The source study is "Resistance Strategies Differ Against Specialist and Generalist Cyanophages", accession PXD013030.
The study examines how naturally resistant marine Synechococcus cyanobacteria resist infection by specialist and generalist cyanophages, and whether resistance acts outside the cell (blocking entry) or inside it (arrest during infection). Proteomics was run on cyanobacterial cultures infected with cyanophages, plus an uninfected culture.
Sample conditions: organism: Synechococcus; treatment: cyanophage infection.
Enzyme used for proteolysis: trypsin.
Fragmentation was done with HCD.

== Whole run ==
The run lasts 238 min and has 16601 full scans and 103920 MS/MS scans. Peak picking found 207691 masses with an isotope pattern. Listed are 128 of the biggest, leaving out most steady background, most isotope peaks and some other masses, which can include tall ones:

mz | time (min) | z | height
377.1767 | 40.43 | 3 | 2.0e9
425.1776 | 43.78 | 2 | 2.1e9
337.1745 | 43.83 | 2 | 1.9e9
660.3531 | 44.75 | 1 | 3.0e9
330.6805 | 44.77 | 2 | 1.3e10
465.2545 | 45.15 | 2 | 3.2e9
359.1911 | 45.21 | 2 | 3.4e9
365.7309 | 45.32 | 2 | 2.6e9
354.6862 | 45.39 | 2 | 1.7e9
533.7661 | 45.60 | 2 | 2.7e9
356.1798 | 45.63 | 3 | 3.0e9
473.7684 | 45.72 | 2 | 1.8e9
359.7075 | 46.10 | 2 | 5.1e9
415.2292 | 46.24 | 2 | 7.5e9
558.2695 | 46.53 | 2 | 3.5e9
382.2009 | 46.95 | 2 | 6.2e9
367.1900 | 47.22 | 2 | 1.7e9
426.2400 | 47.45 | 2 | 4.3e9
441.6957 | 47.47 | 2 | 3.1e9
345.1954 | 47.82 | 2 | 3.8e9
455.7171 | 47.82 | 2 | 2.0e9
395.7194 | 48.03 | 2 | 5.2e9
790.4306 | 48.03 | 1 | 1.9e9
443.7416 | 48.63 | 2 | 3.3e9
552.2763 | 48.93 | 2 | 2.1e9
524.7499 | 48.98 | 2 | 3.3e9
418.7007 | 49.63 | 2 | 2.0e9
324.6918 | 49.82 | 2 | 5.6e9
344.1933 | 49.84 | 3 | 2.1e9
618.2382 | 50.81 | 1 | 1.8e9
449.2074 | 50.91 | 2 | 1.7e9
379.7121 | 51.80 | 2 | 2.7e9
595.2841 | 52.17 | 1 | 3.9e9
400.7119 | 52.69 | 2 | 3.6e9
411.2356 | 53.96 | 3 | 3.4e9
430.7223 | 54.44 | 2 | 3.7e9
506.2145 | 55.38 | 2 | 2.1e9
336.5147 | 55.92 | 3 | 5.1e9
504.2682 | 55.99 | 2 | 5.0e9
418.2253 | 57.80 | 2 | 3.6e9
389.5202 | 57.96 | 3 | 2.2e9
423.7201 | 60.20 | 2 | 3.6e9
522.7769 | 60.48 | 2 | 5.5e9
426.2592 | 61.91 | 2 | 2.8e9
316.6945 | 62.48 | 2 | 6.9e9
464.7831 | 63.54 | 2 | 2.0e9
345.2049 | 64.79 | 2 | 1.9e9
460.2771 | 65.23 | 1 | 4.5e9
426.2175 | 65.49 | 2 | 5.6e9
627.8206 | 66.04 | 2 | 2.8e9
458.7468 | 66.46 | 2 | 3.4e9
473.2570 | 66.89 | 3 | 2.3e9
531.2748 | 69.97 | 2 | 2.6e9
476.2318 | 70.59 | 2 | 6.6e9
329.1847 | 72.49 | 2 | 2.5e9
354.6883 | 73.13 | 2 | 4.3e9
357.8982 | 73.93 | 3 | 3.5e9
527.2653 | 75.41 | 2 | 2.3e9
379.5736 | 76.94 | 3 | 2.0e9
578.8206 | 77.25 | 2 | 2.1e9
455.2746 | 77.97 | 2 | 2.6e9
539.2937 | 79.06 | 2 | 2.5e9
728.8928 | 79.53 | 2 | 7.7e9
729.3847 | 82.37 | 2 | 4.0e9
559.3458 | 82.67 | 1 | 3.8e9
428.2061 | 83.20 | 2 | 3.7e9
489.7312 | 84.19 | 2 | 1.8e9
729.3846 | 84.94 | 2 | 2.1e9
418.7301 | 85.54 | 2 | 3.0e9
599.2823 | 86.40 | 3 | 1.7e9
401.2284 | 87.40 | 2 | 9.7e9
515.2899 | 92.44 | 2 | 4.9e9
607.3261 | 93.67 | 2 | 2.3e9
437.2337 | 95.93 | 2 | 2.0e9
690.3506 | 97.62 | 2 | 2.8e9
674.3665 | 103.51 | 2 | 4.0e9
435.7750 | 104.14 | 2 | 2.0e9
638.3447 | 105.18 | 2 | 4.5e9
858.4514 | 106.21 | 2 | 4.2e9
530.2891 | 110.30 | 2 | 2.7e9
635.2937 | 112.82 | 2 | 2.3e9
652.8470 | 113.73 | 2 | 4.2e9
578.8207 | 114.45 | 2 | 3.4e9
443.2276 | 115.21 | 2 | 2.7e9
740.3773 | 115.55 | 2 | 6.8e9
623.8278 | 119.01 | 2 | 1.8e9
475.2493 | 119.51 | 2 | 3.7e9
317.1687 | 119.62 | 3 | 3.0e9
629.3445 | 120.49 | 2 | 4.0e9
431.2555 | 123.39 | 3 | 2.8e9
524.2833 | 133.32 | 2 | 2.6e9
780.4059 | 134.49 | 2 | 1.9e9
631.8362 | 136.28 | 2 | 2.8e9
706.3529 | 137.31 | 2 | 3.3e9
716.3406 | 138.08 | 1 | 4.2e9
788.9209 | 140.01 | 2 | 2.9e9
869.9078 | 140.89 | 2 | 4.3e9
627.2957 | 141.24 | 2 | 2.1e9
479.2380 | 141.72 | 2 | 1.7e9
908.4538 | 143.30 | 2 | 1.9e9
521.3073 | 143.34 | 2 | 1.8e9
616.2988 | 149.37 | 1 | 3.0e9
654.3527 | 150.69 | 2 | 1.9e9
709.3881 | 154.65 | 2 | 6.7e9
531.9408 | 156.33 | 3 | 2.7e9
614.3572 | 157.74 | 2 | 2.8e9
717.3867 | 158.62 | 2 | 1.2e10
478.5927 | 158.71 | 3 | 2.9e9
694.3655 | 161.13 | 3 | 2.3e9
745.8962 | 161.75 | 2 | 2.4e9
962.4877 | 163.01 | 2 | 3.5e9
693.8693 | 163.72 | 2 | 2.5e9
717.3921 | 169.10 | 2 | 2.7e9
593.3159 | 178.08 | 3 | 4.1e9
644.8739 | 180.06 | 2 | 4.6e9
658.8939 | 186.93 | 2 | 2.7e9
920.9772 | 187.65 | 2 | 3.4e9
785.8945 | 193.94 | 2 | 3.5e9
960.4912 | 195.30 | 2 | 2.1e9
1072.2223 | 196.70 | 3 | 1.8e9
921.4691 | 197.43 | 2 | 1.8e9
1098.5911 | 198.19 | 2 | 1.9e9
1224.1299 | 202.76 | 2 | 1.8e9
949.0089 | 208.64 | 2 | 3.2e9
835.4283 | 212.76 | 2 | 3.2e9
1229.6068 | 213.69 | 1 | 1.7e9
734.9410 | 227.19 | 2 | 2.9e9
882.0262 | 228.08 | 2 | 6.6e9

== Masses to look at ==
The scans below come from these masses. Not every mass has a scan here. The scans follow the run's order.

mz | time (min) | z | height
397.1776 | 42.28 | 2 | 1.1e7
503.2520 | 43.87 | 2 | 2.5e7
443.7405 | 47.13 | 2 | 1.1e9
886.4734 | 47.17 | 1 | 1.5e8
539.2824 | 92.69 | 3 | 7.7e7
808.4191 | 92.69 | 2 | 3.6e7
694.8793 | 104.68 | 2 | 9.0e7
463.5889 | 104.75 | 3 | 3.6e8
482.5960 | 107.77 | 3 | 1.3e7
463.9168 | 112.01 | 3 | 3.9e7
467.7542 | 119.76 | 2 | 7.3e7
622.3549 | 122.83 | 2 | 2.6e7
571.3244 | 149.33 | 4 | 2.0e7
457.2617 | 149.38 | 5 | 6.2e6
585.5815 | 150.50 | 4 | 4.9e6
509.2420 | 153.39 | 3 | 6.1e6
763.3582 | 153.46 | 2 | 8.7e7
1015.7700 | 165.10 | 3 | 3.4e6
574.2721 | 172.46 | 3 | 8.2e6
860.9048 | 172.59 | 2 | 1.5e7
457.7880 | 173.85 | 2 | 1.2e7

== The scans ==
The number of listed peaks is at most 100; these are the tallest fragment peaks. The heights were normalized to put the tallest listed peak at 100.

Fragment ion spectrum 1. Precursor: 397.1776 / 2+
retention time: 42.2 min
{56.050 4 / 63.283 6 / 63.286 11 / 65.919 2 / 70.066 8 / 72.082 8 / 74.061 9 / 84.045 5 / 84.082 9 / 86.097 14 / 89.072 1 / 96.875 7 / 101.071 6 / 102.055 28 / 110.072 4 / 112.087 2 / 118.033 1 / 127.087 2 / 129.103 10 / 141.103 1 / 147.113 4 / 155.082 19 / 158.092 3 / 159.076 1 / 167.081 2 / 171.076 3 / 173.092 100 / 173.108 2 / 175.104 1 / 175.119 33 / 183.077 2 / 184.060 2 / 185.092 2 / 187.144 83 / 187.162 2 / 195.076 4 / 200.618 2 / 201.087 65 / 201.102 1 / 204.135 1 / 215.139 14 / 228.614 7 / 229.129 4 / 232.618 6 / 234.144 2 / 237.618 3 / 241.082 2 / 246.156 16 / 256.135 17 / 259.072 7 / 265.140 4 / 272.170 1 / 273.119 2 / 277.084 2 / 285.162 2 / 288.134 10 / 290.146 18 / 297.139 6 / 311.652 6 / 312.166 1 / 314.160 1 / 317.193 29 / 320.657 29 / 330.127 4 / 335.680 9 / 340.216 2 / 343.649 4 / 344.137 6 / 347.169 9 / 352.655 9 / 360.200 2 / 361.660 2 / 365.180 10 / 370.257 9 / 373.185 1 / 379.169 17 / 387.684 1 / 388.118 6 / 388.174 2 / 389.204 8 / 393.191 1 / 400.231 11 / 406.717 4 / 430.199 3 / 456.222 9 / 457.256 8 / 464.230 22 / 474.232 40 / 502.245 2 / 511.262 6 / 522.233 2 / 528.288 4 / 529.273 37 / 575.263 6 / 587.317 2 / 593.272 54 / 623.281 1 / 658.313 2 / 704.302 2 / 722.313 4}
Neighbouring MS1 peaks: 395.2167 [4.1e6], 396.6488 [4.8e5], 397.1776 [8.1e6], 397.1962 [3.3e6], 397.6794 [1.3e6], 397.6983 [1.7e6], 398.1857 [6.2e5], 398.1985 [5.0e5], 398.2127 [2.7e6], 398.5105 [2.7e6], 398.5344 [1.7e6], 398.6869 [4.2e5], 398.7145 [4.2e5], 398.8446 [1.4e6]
Candidates:
#1 AEEM[Oxidation]AAR, good, 90%
Assignments: 173.09 [a2], 201.09 [b2], 593.27 [y5], 529.27 [y5-CH4SO], 175.12 [y1], 317.19 [y3], 102.06 [immonium E], 464.23 [y4], 246.16 [y2], 400.23 [y4-CH4SO], 365.18 [precursor-CH4SO 2+], 288.13 [y5-H2O 2+], 352.66 [y6-H2O 2+], 575.26 [y5-H2O], 232.62 [y4 2+], 297.14 [y5 2+], 84.05 [immonium E-H2O], 330.13 [b3], 722.31 [y6], 229.13 [y2-NH3], 265.14 [y5-CH4SO 2+], 158.09 [y1-NH3], 112.09 [immonium R-NH3], 361.66 [y6 2+], 658.31 [y6-CH4SO], 704.30 [y6-H2O], 183.08 [b2-H2O], 388.17 [precursor-H2O 2+], 200.62 [y4-CH4SO 2+]

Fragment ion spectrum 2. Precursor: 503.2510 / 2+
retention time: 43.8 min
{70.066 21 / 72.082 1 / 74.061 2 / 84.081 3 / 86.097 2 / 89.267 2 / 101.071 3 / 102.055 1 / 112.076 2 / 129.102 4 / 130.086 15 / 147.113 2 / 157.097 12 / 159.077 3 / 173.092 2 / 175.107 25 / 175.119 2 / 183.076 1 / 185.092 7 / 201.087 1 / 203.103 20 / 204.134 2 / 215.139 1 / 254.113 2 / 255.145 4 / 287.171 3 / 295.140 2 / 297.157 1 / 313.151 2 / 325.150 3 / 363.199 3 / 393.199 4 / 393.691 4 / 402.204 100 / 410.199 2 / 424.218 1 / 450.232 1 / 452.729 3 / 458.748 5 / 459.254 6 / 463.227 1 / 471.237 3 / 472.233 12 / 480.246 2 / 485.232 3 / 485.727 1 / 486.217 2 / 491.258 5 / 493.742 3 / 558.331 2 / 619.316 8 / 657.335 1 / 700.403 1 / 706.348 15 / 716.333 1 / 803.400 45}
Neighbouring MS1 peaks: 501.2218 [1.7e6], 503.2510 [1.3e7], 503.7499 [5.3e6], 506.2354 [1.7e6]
Candidates:
#1 TTPSQQSTR, firm, 99%
Assignments: 402.20 [y7 2+], 803.40 [y7], 175.11 [a2], 70.07 [immonium P], 203.10 [b2], 706.35 [y6], 619.32 [y5], 185.09 [b2-H2O], 491.26 [y4], 393.69 [y7-NH3 2+], 393.20 [y7-H2O 2+], 363.20 [y3], 452.73 [y8 2+], 101.07 [immonium Q], 74.06 [a1], 175.12 [y1], 295.14 [internal-PSQ-H2O], 313.15 [internal-PSQ]

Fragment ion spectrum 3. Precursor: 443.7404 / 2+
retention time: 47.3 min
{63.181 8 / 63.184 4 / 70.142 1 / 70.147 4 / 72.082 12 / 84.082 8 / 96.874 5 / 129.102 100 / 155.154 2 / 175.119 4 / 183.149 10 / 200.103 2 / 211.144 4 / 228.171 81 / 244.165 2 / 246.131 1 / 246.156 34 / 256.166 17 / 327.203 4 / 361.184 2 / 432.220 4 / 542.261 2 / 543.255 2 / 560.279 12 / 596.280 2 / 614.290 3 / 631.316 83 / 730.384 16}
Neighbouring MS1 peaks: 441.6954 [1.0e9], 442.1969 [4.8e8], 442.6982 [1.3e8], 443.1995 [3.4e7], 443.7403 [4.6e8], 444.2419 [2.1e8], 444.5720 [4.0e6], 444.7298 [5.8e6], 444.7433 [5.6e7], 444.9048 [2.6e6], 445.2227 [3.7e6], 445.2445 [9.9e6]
Candidates:
#1 [Carbamidomethyl]-VVAQADAR, good, 85%
Assignments: 129.10 [a1], 631.32 [y6], 228.17 [a2], 246.16 [y2], 256.17 [b2], 730.38 [y7], 72.08 [immonium V], 560.28 [y5], 432.22 [y4], 175.12 [y1], 327.20 [b3], 614.29 [y6-NH3], 200.10 [internal-AQ], 361.18 [y3], 543.26 [y5-NH3]

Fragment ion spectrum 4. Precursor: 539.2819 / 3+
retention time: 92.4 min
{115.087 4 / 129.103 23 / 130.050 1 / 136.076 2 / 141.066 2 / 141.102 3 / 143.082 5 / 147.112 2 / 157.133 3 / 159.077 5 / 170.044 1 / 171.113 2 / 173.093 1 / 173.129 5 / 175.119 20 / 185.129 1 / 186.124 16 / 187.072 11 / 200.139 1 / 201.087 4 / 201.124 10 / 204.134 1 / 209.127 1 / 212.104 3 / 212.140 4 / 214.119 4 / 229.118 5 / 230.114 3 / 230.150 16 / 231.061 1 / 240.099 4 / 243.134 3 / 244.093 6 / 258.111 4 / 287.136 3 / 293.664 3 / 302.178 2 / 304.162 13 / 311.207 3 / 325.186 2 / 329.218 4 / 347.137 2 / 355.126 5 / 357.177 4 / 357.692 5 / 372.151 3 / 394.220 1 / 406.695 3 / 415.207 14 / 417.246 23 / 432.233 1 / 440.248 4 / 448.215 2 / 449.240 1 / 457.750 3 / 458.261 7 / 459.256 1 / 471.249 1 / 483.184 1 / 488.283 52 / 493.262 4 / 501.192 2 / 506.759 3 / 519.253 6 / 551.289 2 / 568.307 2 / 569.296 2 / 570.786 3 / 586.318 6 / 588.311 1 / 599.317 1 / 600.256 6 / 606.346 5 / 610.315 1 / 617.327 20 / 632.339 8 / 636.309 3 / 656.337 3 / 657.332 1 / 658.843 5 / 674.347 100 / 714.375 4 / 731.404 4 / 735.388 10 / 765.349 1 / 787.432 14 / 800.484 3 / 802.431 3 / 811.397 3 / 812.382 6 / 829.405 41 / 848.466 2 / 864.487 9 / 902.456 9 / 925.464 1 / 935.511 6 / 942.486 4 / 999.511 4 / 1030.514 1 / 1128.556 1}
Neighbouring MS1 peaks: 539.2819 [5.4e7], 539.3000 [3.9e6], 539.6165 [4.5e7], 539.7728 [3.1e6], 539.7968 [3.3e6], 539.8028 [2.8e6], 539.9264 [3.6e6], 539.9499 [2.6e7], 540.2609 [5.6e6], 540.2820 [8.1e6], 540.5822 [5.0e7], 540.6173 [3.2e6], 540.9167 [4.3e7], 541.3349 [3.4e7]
Candidates:
#1 TKVEQQDLGEAIER, firm, 98%
Assignments: 674.35 [y6], 488.28 [y4], 829.41 [b7], 417.25 [y3], 617.33 [y5], 175.12 [y1], 230.15 [b2], 415.21 [b7 2+], 787.43 [y7], 304.16 [y2], 187.07 [internal-GE], 201.12 [internal-VE-CO], 902.46 [y8], 458.26 [b4], 812.38 [b7-NH3], 586.32 [b5], 244.09 [internal-QD], 357.69 [b6 2+], 229.12 [internal-VE], 159.08 [internal-GE-CO], 329.22 [b3], 212.14 [b2-H2O], 999.51 [b9], 357.18 [internal-VEQ], 942.49 [b8], 714.38 [b6], 201.09 [internal-EA], 440.25 [b4-H2O], 656.34 [y6-H2O], 372.15 [internal-QQD], 287.14 [y2-NH3], 243.13 [internal-IE], 406.70 [b7-NH3 2+], 506.76 [y9-H2O 2+], 157.13 [internal-AI-CO], 811.40 [b7-H2O], 311.21 [b3-H2O], 570.79 [y10-H2O 2+], 293.66 [b5 2+], 569.30 [b5-NH3], 568.31 [b5-H2O], 171.11 [internal-LG], 501.19 [internal-EQQD], 185.13 [internal-AI], 1030.51 [y9], 394.22 [y7 2+], 925.46 [b8-NH3], 599.32 [y5-H2O], 1128.56 [b10], 173.09 [internal-EA-CO], 209.13 [y3 2+]

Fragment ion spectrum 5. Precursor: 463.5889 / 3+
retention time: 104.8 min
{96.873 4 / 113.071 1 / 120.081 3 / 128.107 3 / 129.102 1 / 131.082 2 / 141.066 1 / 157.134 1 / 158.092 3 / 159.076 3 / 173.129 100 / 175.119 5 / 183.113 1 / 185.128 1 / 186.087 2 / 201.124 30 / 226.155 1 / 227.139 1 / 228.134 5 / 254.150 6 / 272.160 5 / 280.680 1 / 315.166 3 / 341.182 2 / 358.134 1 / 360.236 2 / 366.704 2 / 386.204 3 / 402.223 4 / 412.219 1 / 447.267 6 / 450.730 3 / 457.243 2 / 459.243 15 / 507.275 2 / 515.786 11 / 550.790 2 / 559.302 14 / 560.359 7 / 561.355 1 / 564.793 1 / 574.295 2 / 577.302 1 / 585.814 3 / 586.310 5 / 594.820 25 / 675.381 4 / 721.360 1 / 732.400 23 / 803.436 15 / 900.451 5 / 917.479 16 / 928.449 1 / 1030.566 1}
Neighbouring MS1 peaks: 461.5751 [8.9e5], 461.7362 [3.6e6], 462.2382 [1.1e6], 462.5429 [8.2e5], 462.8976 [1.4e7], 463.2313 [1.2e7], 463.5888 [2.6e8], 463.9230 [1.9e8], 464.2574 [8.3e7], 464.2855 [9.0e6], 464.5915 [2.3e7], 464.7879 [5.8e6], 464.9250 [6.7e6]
Candidates:
#1 SLASLNAGDLSGKR, firm, 99%
Assignments: 173.13 [a2], 201.12 [b2], 594.82 [y12 2+], 732.40 [y7], 917.48 [y9], 803.44 [y8], 459.24 [y9 2+], 559.30 [y11 2+], 515.79 [y10 2+], 254.15 [b3-H2O], 447.27 [y4], 228.13 [internal-LN], 900.45 [y9-NH3], 175.12 [y1], 272.16 [b3], 675.38 [y6], 402.22 [y8 2+], 585.81 [y12-H2O 2+], 159.08 [internal-AS], 386.20 [internal-ASLN], 450.73 [y9-NH3 2+], 158.09 [y1-NH3], 315.17 [internal-SLN], 507.28 [y10-NH3 2+], 550.79 [y11-NH3 2+], 186.09 [internal-NA], 360.24 [y3], 341.18 [b4-H2O], 131.08 [internal-AS-CO], 366.70 [y7 2+], 157.13 [internal-LA-CO], 183.11 [b2-H2O], 358.13 [internal-NAGD], 1030.57 [y10], 185.13 [internal-LA], 141.07 [internal-AS-H2O], 280.68 [y5 2+]

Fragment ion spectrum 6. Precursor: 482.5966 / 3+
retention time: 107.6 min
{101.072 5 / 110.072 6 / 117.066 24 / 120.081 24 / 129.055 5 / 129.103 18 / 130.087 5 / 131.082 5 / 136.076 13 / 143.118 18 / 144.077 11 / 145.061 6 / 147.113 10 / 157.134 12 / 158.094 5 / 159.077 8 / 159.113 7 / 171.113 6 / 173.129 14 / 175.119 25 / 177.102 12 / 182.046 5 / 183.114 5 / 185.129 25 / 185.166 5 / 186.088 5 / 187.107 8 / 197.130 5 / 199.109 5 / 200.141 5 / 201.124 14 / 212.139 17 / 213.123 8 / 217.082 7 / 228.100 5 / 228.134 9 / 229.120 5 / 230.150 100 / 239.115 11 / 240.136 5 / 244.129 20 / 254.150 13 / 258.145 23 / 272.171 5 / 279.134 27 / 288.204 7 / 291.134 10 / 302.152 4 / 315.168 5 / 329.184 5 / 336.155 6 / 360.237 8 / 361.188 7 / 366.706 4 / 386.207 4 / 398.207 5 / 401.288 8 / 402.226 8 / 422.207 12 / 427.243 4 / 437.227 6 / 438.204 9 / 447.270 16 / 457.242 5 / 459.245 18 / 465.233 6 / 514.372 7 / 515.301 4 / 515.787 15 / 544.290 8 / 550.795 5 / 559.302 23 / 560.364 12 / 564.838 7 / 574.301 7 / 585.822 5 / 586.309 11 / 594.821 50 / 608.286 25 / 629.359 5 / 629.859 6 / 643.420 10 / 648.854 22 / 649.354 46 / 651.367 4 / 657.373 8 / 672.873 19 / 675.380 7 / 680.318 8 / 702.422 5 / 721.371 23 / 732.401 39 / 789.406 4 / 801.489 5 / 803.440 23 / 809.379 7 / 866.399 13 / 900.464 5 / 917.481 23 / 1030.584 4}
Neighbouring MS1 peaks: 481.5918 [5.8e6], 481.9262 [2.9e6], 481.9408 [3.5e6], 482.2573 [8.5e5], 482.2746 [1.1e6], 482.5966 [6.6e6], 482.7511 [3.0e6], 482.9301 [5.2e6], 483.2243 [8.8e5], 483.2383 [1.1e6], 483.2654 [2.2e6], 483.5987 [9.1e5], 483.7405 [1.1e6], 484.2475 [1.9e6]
Relative to scan 5, the neutral mass is about 57.02 Da heavier. Recurring here: scan 5's y7 2+, y8, y8 2+, y9, y9 2+, y10 2+, y11 2+ and y12 2+. Shifted by that mass: that scan's b2 to 258.15, b3 to 329.18.
Candidates:
#1 [Carbamidomethyl]-SLASLNAGDLSGKR, fair, 80%
Assignments: 230.15 [a2], 594.82 [y12 2+], 732.40 [y7], 185.13 [internal-LA], 175.12 [y1], 117.07 [a1], 559.30 [y11 2+], 803.44 [y8], 917.48 [y9], 258.15 [b2], 459.25 [y9 2+], 447.27 [y4], 515.79 [y10 2+], 201.12 [internal-SL], 173.13 [internal-SL-CO], 157.13 [internal-LA-CO], 586.31 [y12-NH3 2+], 228.13 [internal-LN], 159.08 [internal-AS], 360.24 [y3], 657.37 [y6-H2O], 402.23 [y8 2+], 675.38 [y6], 145.06 [b1], 183.11 [internal-SL-H2O], 229.12 [internal-DL], 329.18 [b3], 240.14 [b2-H2O], 272.17 [y5-NH3 2+], 186.09 [internal-NA], 550.80 [y11-NH3 2+], 158.09 [y1-NH3], 200.14 [internal-LN-CO], 585.82 [y12-H2O 2+], 398.21 [b4-H2O], 900.46 [y9-NH3], 315.17 [internal-SLN], 131.08 [internal-AS-CO], 386.21 [internal-ASLN], 366.71 [y7 2+], 651.37 [y13 2+]

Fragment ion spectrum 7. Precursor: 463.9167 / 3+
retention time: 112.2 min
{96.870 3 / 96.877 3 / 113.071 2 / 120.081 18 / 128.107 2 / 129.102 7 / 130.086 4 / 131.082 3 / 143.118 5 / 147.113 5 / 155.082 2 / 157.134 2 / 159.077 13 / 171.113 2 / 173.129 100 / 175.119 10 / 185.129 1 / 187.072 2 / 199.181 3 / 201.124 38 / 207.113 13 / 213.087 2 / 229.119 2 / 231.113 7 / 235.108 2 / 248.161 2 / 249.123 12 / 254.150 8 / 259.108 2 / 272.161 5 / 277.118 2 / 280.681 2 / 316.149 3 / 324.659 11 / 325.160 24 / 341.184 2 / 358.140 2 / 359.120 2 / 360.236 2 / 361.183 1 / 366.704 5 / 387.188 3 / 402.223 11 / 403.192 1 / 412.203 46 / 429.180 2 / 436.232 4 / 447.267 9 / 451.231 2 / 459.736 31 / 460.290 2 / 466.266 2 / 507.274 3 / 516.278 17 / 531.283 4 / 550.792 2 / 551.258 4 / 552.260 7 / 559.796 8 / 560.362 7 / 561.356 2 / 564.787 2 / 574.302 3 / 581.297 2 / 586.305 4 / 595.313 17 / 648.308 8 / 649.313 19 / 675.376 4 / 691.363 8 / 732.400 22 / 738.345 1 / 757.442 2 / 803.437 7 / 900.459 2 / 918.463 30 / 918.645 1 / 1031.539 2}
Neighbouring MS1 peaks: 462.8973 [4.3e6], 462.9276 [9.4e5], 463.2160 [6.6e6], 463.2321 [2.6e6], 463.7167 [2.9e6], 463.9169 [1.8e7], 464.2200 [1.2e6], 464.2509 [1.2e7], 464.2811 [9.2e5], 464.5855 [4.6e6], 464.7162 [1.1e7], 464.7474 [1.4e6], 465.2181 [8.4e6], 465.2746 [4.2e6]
Against scan 5, the neutral mass is about 0.98 Da heavier. The peaks in common include that scan's y3, y4, y5 2+, y6, y7, y7 2+, y8 and y8 2+. Shifted by that mass, divided by the ion's charge: that scan's y9 to 918.46, y9 2+ to 459.74, y10 to 1031.54, y10 2+ to 516.28, y11 2+ to 559.80.
Candidates:
#1 SLASLN[Deamidated]AGDLSGKR, firm, 99%
Assignments: 173.13 [a2], 201.12 [b2], 459.74 [y9 2+], 918.46 [y9], 732.40 [y7], 516.28 [y10 2+], 595.31 [y12 2+], 159.08 [internal-AS], 402.22 [y8 2+], 175.12 [y1], 447.27 [y4], 254.15 [b3-H2O], 559.80 [y11 2+], 803.44 [y8], 366.70 [y7 2+], 272.16 [b3], 675.38 [y6], 586.31 [y12-H2O 2+], 131.08 [internal-AS-CO], 316.15 [internal-SLN[Deamidated]], 387.19 [internal-ASLN[Deamidated]], 507.27 [y10-H2O 2+], 187.07 [internal-N[Deamidated]A], 341.18 [b4-H2O], 900.46 [y9-H2O], 360.24 [y3], 229.12 [internal-LN[Deamidated]], 1031.54 [y10], 550.79 [y11-H2O 2+], 359.12 [internal-N[Deamidated]AGD], 157.13 [internal-LA-CO], 280.68 [y5 2+], 185.13 [internal-LA]

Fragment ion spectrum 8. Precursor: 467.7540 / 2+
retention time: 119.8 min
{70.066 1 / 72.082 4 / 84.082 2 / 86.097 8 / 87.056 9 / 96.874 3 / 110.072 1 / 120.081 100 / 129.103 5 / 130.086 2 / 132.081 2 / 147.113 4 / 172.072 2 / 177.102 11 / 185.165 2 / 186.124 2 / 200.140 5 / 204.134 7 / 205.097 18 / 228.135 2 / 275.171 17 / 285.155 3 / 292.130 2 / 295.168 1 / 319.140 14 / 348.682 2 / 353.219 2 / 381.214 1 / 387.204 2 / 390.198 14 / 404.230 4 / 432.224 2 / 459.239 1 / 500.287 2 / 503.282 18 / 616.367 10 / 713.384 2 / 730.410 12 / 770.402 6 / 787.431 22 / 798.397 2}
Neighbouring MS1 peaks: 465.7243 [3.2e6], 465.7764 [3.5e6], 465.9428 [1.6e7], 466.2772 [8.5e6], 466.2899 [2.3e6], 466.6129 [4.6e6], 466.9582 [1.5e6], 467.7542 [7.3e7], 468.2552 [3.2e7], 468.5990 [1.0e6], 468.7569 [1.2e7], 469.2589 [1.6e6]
Candidates:
#1 FGNLLDAGK, firm, 99%
Assignments: 120.08 [immonium F], 787.43 [y8], 503.28 [y5], 205.10 [b2], 275.17 [y3], 319.14 [b3], 390.20 [y4], 730.41 [y7], 177.10 [a2], 616.37 [y6], 87.06 [immonium N], 86.10 [immonium L/I], 204.13 [y2], 770.40 [y8-NH3], 129.10 [y1-H2O], 200.14 [internal-NL-CO], 404.23 [a4], 147.11 [y1], 285.16 [internal-GNL], 228.14 [internal-NL], 432.22 [b4], 713.38 [y7-NH3], 84.08 [immonium K-NH3], 186.12 [y2-H2O], 130.09 [y1-NH3], 172.07 [internal-GN], 459.24 [precursor-NH3 2+]

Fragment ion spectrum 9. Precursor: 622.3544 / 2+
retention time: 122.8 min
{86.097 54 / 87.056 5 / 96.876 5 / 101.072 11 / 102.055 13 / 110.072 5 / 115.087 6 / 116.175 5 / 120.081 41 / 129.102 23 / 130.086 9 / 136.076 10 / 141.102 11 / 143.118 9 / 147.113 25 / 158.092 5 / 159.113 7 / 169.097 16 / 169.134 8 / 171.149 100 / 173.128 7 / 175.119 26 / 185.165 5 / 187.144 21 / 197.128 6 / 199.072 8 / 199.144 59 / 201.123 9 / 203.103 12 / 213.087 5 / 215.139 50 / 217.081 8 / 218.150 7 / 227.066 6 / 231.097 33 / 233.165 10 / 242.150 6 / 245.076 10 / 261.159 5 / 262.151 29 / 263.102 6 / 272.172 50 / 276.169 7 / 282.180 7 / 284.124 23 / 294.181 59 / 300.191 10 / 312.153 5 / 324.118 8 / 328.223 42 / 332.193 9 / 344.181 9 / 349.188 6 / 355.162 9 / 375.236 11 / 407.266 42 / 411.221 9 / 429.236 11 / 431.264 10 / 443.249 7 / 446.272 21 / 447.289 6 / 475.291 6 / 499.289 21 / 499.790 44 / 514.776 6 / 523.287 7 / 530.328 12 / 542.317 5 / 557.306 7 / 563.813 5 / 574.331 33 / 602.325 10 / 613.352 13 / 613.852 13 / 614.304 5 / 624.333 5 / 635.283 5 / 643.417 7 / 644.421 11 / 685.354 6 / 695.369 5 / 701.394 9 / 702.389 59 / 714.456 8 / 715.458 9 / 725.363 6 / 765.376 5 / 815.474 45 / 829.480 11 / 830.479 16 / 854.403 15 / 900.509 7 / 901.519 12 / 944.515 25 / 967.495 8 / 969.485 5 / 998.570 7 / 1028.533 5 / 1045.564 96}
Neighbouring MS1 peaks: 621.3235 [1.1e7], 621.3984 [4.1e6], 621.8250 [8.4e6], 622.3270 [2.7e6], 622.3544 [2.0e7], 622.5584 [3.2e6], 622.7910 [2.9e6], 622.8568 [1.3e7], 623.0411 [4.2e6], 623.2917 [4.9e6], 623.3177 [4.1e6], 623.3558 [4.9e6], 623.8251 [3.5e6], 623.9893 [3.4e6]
Candidates:
#1 VVTELQQAISR, firm, 99%
Assignments: 171.15 [a2], 1045.56 [y9], 702.39 [y6], 199.14 [b2], 86.10 [immonium L/I], 815.47 [y7], 231.10 [internal-TE], 574.33 [y5], 262.15 [y2], 175.12 [y1], 944.52 [y8], 446.27 [y4], 102.06 [immonium E], 613.85 [precursor-H2O 2+ iso1], 613.35 [precursor-H2O 2+], 203.10 [internal-TE-CO], 429.24 [b4], 101.07 [immonium Q], 375.24 [y3], 300.19 [b3], 344.18 [internal-TEL], 411.22 [b4-H2O], 201.12 [internal-VT], 557.31 [y5-NH3], 282.18 [b3-H2O], 523.29 [y9 2+], 443.25 [internal-VTEL], 173.13 [internal-VT-CO], 514.78 [y9-NH3 2+], 242.15 [internal-LQ], 1028.53 [y9-NH3], 563.81 [y10-H2O 2+], 542.32 [b5], 158.09 [y1-NH3], 213.09 [internal-TE-H2O]

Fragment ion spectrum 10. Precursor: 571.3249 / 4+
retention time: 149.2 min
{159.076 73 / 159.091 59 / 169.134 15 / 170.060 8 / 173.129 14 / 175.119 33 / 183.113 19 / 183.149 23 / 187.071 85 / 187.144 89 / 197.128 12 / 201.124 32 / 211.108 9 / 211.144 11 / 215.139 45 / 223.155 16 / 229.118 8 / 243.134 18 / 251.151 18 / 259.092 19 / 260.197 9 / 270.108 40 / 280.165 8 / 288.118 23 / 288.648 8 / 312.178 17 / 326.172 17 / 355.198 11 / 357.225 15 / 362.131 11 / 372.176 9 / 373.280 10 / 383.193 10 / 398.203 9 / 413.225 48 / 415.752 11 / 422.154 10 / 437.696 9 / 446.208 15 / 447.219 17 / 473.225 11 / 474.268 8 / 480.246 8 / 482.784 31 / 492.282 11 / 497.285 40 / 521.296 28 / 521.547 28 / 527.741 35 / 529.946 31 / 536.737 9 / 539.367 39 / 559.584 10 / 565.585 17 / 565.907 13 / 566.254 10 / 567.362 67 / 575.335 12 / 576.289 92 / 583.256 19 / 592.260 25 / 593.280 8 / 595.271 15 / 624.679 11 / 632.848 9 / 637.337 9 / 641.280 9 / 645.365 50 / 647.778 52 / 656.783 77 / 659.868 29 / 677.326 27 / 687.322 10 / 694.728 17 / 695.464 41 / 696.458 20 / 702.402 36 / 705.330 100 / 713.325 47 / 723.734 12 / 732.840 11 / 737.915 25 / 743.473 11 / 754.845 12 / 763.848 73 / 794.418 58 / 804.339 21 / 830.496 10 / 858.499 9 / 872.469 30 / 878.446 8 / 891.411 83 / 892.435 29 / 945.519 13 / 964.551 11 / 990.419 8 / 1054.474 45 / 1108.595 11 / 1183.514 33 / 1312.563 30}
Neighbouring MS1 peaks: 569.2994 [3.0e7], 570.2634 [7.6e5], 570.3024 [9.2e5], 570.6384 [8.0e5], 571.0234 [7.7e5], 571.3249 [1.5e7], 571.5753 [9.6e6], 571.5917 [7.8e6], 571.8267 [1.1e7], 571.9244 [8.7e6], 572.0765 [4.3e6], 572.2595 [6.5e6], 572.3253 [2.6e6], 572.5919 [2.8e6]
Candidates:
#1 RLSPIKPGDPIDYKDVDLLK, firm, 99%
Assignments: 187.14 [y3 2+], 567.36 [b5], 794.42 [y14 2+], 645.37 [b12 2+], 695.46 [b6], 270.11 [internal-PGD], 497.29 [y8 2+], 539.37 [a5], 702.40 [y6], 529.95 [y14 3+], 482.78 [b9 2+], 659.87 [y11 2+], 326.17 [internal-DPI], 357.23 [b3], 595.27 [internal-PGDPID], 1108.60 [y9], 964.55 [b9], 415.75 [y7 2+], 373.28 [y3], 830.50 [y7], 383.19 [internal-GDPI], 260.20 [y2], 398.20 [internal-KPGD], 637.34 [b17 3+], 480.25 [internal-PGDPI], 474.27 [b9-NH3 2+]
Probable second peptide in the scan: GETLEEYWEYTHR (3+, m/z 571.59): 175.12 [y1], 187.07 [b2], 288.12 [b3], 312.18 [y2], 413.23 [y3], 576.29 [y4], 705.33 [y5], 891.41 [y6], 1054.47 [y7], 1183.51 [y8], 1312.56 [y9]

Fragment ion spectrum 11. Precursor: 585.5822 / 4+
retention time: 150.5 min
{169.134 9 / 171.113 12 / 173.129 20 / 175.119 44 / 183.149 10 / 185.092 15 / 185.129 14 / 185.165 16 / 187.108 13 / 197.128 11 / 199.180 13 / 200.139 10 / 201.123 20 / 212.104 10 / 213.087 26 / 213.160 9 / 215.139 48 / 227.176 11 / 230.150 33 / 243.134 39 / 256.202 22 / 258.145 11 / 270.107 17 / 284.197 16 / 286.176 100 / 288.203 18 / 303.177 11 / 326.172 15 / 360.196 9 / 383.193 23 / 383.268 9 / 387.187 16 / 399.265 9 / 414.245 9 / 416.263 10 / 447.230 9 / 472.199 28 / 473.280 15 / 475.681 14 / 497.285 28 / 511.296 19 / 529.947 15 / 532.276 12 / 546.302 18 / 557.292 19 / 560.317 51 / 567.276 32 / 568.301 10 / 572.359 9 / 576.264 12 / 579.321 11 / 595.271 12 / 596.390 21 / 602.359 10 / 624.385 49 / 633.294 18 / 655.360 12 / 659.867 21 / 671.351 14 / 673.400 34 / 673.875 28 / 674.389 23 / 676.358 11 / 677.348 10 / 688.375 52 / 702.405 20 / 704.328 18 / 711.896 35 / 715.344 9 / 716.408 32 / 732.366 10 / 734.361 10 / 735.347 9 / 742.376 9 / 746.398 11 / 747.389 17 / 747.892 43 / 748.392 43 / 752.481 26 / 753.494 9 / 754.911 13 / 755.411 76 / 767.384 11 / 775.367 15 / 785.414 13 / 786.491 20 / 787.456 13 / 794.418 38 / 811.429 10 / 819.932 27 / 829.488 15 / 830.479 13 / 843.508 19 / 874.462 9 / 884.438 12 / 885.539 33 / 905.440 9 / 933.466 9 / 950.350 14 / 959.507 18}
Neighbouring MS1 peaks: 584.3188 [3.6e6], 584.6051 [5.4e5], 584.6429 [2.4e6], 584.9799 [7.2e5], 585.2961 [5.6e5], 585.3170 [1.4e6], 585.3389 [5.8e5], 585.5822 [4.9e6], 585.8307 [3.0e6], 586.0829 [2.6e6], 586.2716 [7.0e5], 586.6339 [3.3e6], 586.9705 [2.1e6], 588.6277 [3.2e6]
Candidates:
#1 [Carbamidomethyl]-RLSPIKPGDPIDYKDVDLLK, speculative, 35%
Assignments: 755.41 [b13 2+], 624.39 [b5], 794.42 [y14 2+], 673.88 [b12 2+], 497.29 [y8 2+], 752.48 [b6], 659.87 [y11 2+], 596.39 [a5], 702.41 [y6], 511.30 [b4], 529.95 [y14 3+], 785.41 [y14-H2O 2+], 746.40 [b13-H2O 2+], 416.26 [b7-H2O 2+], 414.25 [b3]

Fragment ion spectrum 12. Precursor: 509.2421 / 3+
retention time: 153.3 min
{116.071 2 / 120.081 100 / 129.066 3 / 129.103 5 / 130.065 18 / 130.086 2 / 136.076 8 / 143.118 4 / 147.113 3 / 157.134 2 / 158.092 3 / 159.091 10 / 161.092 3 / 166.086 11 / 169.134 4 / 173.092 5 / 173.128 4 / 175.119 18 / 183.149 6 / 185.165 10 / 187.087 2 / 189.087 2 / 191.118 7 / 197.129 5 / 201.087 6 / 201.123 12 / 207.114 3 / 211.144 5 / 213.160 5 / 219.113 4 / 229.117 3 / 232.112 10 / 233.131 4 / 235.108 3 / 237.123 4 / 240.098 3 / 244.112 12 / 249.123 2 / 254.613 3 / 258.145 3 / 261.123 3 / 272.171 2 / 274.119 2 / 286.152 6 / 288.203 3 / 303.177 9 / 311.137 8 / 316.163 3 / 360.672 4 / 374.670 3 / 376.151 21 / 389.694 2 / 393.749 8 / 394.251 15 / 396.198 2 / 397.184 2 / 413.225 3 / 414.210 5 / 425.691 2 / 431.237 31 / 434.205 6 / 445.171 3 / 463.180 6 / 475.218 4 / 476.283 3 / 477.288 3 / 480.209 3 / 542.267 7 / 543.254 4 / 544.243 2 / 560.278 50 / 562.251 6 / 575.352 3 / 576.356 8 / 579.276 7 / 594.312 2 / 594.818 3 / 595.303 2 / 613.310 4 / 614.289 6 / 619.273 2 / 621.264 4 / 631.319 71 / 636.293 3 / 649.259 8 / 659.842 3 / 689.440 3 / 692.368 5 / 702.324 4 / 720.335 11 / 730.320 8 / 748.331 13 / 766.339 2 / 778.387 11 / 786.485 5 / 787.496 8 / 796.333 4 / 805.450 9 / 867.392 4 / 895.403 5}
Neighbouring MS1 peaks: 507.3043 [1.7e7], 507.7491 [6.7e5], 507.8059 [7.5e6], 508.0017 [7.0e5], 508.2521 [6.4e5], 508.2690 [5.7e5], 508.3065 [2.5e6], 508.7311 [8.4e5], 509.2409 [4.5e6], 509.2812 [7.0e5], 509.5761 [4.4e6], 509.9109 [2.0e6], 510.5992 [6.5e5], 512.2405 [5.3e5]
Candidates:
#1 VPYDSWFAEQQR, firm, 99%
Assignments: 120.08 [immonium F], 631.32 [y5], 560.28 [y4], 431.24 [y3], 376.15 [internal-PYD], 175.12 [y1], 748.33 [b6], 778.39 [y6], 720.34 [a6], 159.09 [immonium W], 303.18 [y2], 136.08 [immonium Y], 649.26 [internal-PYDSW], 730.32 [b6-H2O], 191.12 [internal-FA-CO], 542.27 [y4-H2O], 463.18 [internal-PYDS], 562.25 [b5], 201.09 [internal-AE], 286.15 [y2-NH3], 614.29 [y5-NH3], 414.21 [y3-NH3], 895.40 [b7], 197.13 [b2], 173.09 [internal-AE-CO], 219.11 [internal-FA], 543.25 [y4-NH3], 169.13 [a2], 613.31 [y5-H2O], 233.13 [internal-PY-CO], 796.33 [internal-PYDSWF], 475.22 [b4], 158.09 [y1-NH3], 413.23 [y3-H2O], 261.12 [internal-PY], 316.16 [y5 2+], 544.24 [b5-H2O], 389.69 [y6 2+], 274.12 [internal-SW]

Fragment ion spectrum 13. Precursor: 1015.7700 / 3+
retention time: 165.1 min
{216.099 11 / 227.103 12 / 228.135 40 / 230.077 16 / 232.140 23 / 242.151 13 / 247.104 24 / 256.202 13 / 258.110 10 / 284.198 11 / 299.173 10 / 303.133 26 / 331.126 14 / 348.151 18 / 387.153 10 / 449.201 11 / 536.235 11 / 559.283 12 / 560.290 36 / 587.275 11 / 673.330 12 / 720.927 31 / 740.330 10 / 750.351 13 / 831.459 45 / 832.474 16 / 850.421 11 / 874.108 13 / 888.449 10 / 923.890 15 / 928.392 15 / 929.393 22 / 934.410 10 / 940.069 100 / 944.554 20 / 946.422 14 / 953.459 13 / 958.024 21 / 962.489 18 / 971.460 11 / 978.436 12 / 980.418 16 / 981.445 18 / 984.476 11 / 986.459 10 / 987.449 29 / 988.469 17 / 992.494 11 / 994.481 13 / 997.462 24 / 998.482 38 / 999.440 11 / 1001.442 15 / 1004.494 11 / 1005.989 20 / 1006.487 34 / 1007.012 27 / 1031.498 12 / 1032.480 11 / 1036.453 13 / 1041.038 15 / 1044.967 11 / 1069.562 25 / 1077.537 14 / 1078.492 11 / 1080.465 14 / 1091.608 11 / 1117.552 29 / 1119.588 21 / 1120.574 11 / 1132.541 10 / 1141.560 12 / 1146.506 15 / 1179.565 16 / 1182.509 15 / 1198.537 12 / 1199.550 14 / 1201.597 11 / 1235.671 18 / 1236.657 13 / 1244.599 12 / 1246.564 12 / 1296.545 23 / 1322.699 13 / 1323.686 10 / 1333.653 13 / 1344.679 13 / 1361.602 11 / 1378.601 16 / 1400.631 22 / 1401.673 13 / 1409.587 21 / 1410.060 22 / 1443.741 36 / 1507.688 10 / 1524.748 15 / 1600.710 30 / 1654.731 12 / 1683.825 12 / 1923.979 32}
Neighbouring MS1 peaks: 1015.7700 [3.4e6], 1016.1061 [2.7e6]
Candidates:
#1 VTEQEETEGLDIGEHGM[Oxidation]EAYAGFSTTNN, good, 90%
Assignments: 247.10 [y2], 929.39 [b8-NH3], 348.15 [y3], 230.08 [y2-NH3], 928.39 [b8-H2O], 946.42 [b8], 331.13 [y3-NH3], 1036.45 [b19 2+], 1401.67 [b13], 1246.56 [b23-H2O 2+], 536.24 [y5], 449.20 [y4], 587.28 [b5], 740.33 [y7]

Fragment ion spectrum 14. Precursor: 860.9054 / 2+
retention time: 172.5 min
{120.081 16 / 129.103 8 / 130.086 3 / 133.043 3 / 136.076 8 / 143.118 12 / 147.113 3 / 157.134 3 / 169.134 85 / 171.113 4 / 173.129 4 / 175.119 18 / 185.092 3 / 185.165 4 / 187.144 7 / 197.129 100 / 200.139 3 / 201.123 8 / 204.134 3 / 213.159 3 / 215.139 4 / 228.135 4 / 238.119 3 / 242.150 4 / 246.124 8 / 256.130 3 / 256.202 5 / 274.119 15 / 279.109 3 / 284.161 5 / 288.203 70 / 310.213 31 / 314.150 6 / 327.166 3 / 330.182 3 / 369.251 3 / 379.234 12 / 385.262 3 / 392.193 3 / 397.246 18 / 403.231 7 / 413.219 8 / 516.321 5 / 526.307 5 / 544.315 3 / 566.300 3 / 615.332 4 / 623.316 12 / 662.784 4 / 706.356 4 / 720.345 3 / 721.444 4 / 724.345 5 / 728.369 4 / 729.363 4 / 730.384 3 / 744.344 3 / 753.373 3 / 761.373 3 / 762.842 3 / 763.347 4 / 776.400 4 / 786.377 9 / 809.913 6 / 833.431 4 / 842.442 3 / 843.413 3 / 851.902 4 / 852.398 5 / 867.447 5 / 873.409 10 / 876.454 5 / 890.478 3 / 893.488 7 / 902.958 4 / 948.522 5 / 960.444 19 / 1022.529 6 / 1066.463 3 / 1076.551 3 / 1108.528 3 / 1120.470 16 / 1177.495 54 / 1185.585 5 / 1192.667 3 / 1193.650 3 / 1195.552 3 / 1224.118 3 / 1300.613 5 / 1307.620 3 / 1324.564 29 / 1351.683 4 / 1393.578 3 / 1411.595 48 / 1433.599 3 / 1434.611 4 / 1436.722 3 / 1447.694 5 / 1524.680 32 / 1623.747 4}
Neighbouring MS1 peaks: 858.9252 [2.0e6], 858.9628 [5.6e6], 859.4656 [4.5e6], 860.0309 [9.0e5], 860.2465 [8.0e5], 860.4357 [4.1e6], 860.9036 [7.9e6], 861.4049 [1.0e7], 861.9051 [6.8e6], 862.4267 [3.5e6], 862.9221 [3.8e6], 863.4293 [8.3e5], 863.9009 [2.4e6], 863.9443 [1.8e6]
Candidates:
#1 PVLSFGC[Carbamidomethyl]SSYGYDLR, good, 90%
Assignments: 197.13 [b2], 169.13 [a2], 288.20 [y2], 1177.50 [y10], 1411.60 [y12], 1524.68 [y13], 310.21 [b3], 1324.56 [y11], 960.44 [y8], 175.12 [y1], 397.25 [b4], 120.08 [immonium F], 1120.47 [y9], 379.23 [b4-H2O], 623.32 [y5], 873.41 [y7], 786.38 [y6], 136.08 [immonium Y], 201.12 [internal-LS], 403.23 [y3], 526.31 [b5-H2O], 852.40 [precursor-NH3 2+], 516.32 [a5], 662.78 [y11 2+], 173.13 [internal-LS-CO], 851.90 [precursor-H2O 2+], 185.17 [internal-VL-CO], 1434.61 [b13 iso1], 763.35 [y13 2+ iso1], 1623.75 [y14], 762.84 [y13 2+], 133.04 [immonium C(cam)], 369.25 [a4], 1433.60 [b13], 544.32 [b5], 213.16 [internal-VL], 1393.58 [y12-H2O]

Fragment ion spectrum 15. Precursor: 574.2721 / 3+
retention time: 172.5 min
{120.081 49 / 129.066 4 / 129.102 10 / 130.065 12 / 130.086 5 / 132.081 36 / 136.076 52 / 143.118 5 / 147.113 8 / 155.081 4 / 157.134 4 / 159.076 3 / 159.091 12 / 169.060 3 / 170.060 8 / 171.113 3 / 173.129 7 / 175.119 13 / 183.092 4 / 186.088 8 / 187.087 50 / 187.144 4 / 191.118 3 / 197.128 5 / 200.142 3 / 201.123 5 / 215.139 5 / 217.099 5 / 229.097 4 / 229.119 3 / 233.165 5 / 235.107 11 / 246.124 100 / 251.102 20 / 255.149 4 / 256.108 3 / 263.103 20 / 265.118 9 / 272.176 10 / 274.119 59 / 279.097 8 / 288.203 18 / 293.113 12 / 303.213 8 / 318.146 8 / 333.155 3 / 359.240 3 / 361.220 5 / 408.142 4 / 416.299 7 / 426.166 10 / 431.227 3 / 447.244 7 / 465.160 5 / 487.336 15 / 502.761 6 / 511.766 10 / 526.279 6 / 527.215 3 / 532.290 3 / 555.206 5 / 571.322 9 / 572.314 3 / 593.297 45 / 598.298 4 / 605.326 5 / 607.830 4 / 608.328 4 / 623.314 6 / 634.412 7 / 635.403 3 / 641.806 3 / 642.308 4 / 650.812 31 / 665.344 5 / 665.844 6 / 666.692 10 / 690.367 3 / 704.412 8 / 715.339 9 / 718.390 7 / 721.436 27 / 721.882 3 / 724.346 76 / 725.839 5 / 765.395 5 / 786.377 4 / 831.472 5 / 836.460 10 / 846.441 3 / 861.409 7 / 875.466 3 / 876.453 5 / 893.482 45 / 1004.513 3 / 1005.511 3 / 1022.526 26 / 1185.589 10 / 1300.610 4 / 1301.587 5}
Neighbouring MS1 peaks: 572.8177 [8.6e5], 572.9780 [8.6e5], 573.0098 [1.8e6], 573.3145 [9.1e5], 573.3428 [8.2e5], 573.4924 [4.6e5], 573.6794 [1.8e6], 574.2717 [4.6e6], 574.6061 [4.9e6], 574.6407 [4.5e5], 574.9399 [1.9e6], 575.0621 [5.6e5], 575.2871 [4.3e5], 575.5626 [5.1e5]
Candidates:
#1 SWFDYEGDSFALRK, firm, 99%
Assignments: 246.12 [a2], 724.35 [y12 2+], 274.12 [b2], 136.08 [immonium Y], 120.08 [immonium F], 593.30 [y10 2+], 893.48 [y8], 650.81 [y11 2+], 721.44 [y6], 1022.53 [y9], 251.10 [internal-DY-CO], 263.10 [internal-FD], 487.34 [y4], 293.11 [internal-YE], 159.09 [immonium W], 235.11 [internal-SF], 836.46 [y7], 426.17 [internal-FDY], 1185.59 [y10], 511.77 [y9 2+], 129.10 [y1-H2O], 265.12 [internal-YE-CO], 715.34 [y12-H2O 2+], 704.41 [y6-NH3], 147.11 [y1], 279.10 [internal-DY], 303.21 [y2], 447.24 [y8 2+], 416.30 [y3], 502.76 [y9-H2O 2+], 555.21 [internal-FDYE], 130.09 [y1-NH3], 465.16 [internal-DYEG], 217.10 [internal-SF-H2O], 876.45 [y8-NH3], 361.22 [y6 2+], 1300.61 [y11], 408.14 [internal-DYE], 642.31 [y11-H2O 2+ iso1], 641.81 [y11-H2O 2+], 200.14 [y3-NH3 2+], 1005.51 [y9-H2O iso1], 875.47 [y8-H2O], 256.11 [b2-H2O], 1004.51 [y9-H2O]

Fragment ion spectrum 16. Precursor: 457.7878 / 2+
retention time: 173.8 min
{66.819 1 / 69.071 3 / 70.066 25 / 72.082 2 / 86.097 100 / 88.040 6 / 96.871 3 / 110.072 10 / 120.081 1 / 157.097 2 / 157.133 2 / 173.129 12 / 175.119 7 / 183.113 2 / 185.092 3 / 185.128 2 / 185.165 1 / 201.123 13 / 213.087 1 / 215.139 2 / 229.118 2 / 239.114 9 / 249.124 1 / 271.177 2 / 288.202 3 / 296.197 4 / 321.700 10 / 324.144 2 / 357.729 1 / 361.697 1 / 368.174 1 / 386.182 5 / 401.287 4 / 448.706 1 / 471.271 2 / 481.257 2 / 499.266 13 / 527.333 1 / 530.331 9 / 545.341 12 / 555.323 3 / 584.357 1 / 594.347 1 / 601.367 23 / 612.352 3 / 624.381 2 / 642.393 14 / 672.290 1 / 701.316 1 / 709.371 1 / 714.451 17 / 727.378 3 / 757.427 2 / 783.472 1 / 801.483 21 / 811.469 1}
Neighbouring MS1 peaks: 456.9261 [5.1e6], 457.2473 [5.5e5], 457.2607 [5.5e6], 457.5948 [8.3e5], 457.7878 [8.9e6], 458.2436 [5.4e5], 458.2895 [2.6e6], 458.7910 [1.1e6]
Candidates:
#1 ISIAELIR, firm, 99%
Assignments: 86.10 [immonium L/I], 601.37 [y5], 801.48 [y7], 714.45 [y6], 201.12 [b2], 173.13 [a2], 530.33 [y4], 175.12 [y1], 401.29 [y3], 296.20 [b3-H2O], 288.20 [y2], 185.13 [internal-IA], 157.13 [internal-IA-CO], 271.18 [y2-NH3], 183.11 [b2-H2O], 357.73 [y6 2+], 783.47 [y7-H2O]

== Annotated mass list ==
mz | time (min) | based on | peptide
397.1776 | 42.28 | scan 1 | AEEM[Oxidation]AAR
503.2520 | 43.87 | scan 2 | TTPSQQSTR
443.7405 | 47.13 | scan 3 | [Carbamidomethyl]-VVAQADAR
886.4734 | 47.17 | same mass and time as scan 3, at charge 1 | [Carbamidomethyl]-VVAQADAR
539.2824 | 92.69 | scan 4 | TKVEQQDLGEAIER
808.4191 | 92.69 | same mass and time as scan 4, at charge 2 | TKVEQQDLGEAIER
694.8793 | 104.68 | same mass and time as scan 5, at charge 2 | SLASLNAGDLSGKR
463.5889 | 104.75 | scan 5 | SLASLNAGDLSGKR
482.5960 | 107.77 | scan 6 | [Carbamidomethyl]-SLASLNAGDLSGKR (uncertain)
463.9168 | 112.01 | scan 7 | SLASLN[Deamidated]AGDLSGKR
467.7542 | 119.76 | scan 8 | FGNLLDAGK
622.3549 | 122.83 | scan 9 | VVTELQQAISR
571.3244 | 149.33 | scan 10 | RLSPIKPGDPIDYKDVDLLK
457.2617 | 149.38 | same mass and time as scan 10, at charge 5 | RLSPIKPGDPIDYKDVDLLK
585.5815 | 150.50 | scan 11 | [Carbamidomethyl]-RLSPIKPGDPIDYKDVDLLK (only a guess)
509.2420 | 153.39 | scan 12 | VPYDSWFAEQQR
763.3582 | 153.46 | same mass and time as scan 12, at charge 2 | VPYDSWFAEQQR
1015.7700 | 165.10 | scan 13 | VTEQEETEGLDIGEHGM[Oxidation]EAYAGFSTTNN
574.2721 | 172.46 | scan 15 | SWFDYEGDSFALRK
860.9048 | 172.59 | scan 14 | PVLSFGC[Carbamidomethyl]SSYGYDLR
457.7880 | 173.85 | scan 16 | ISIAELIR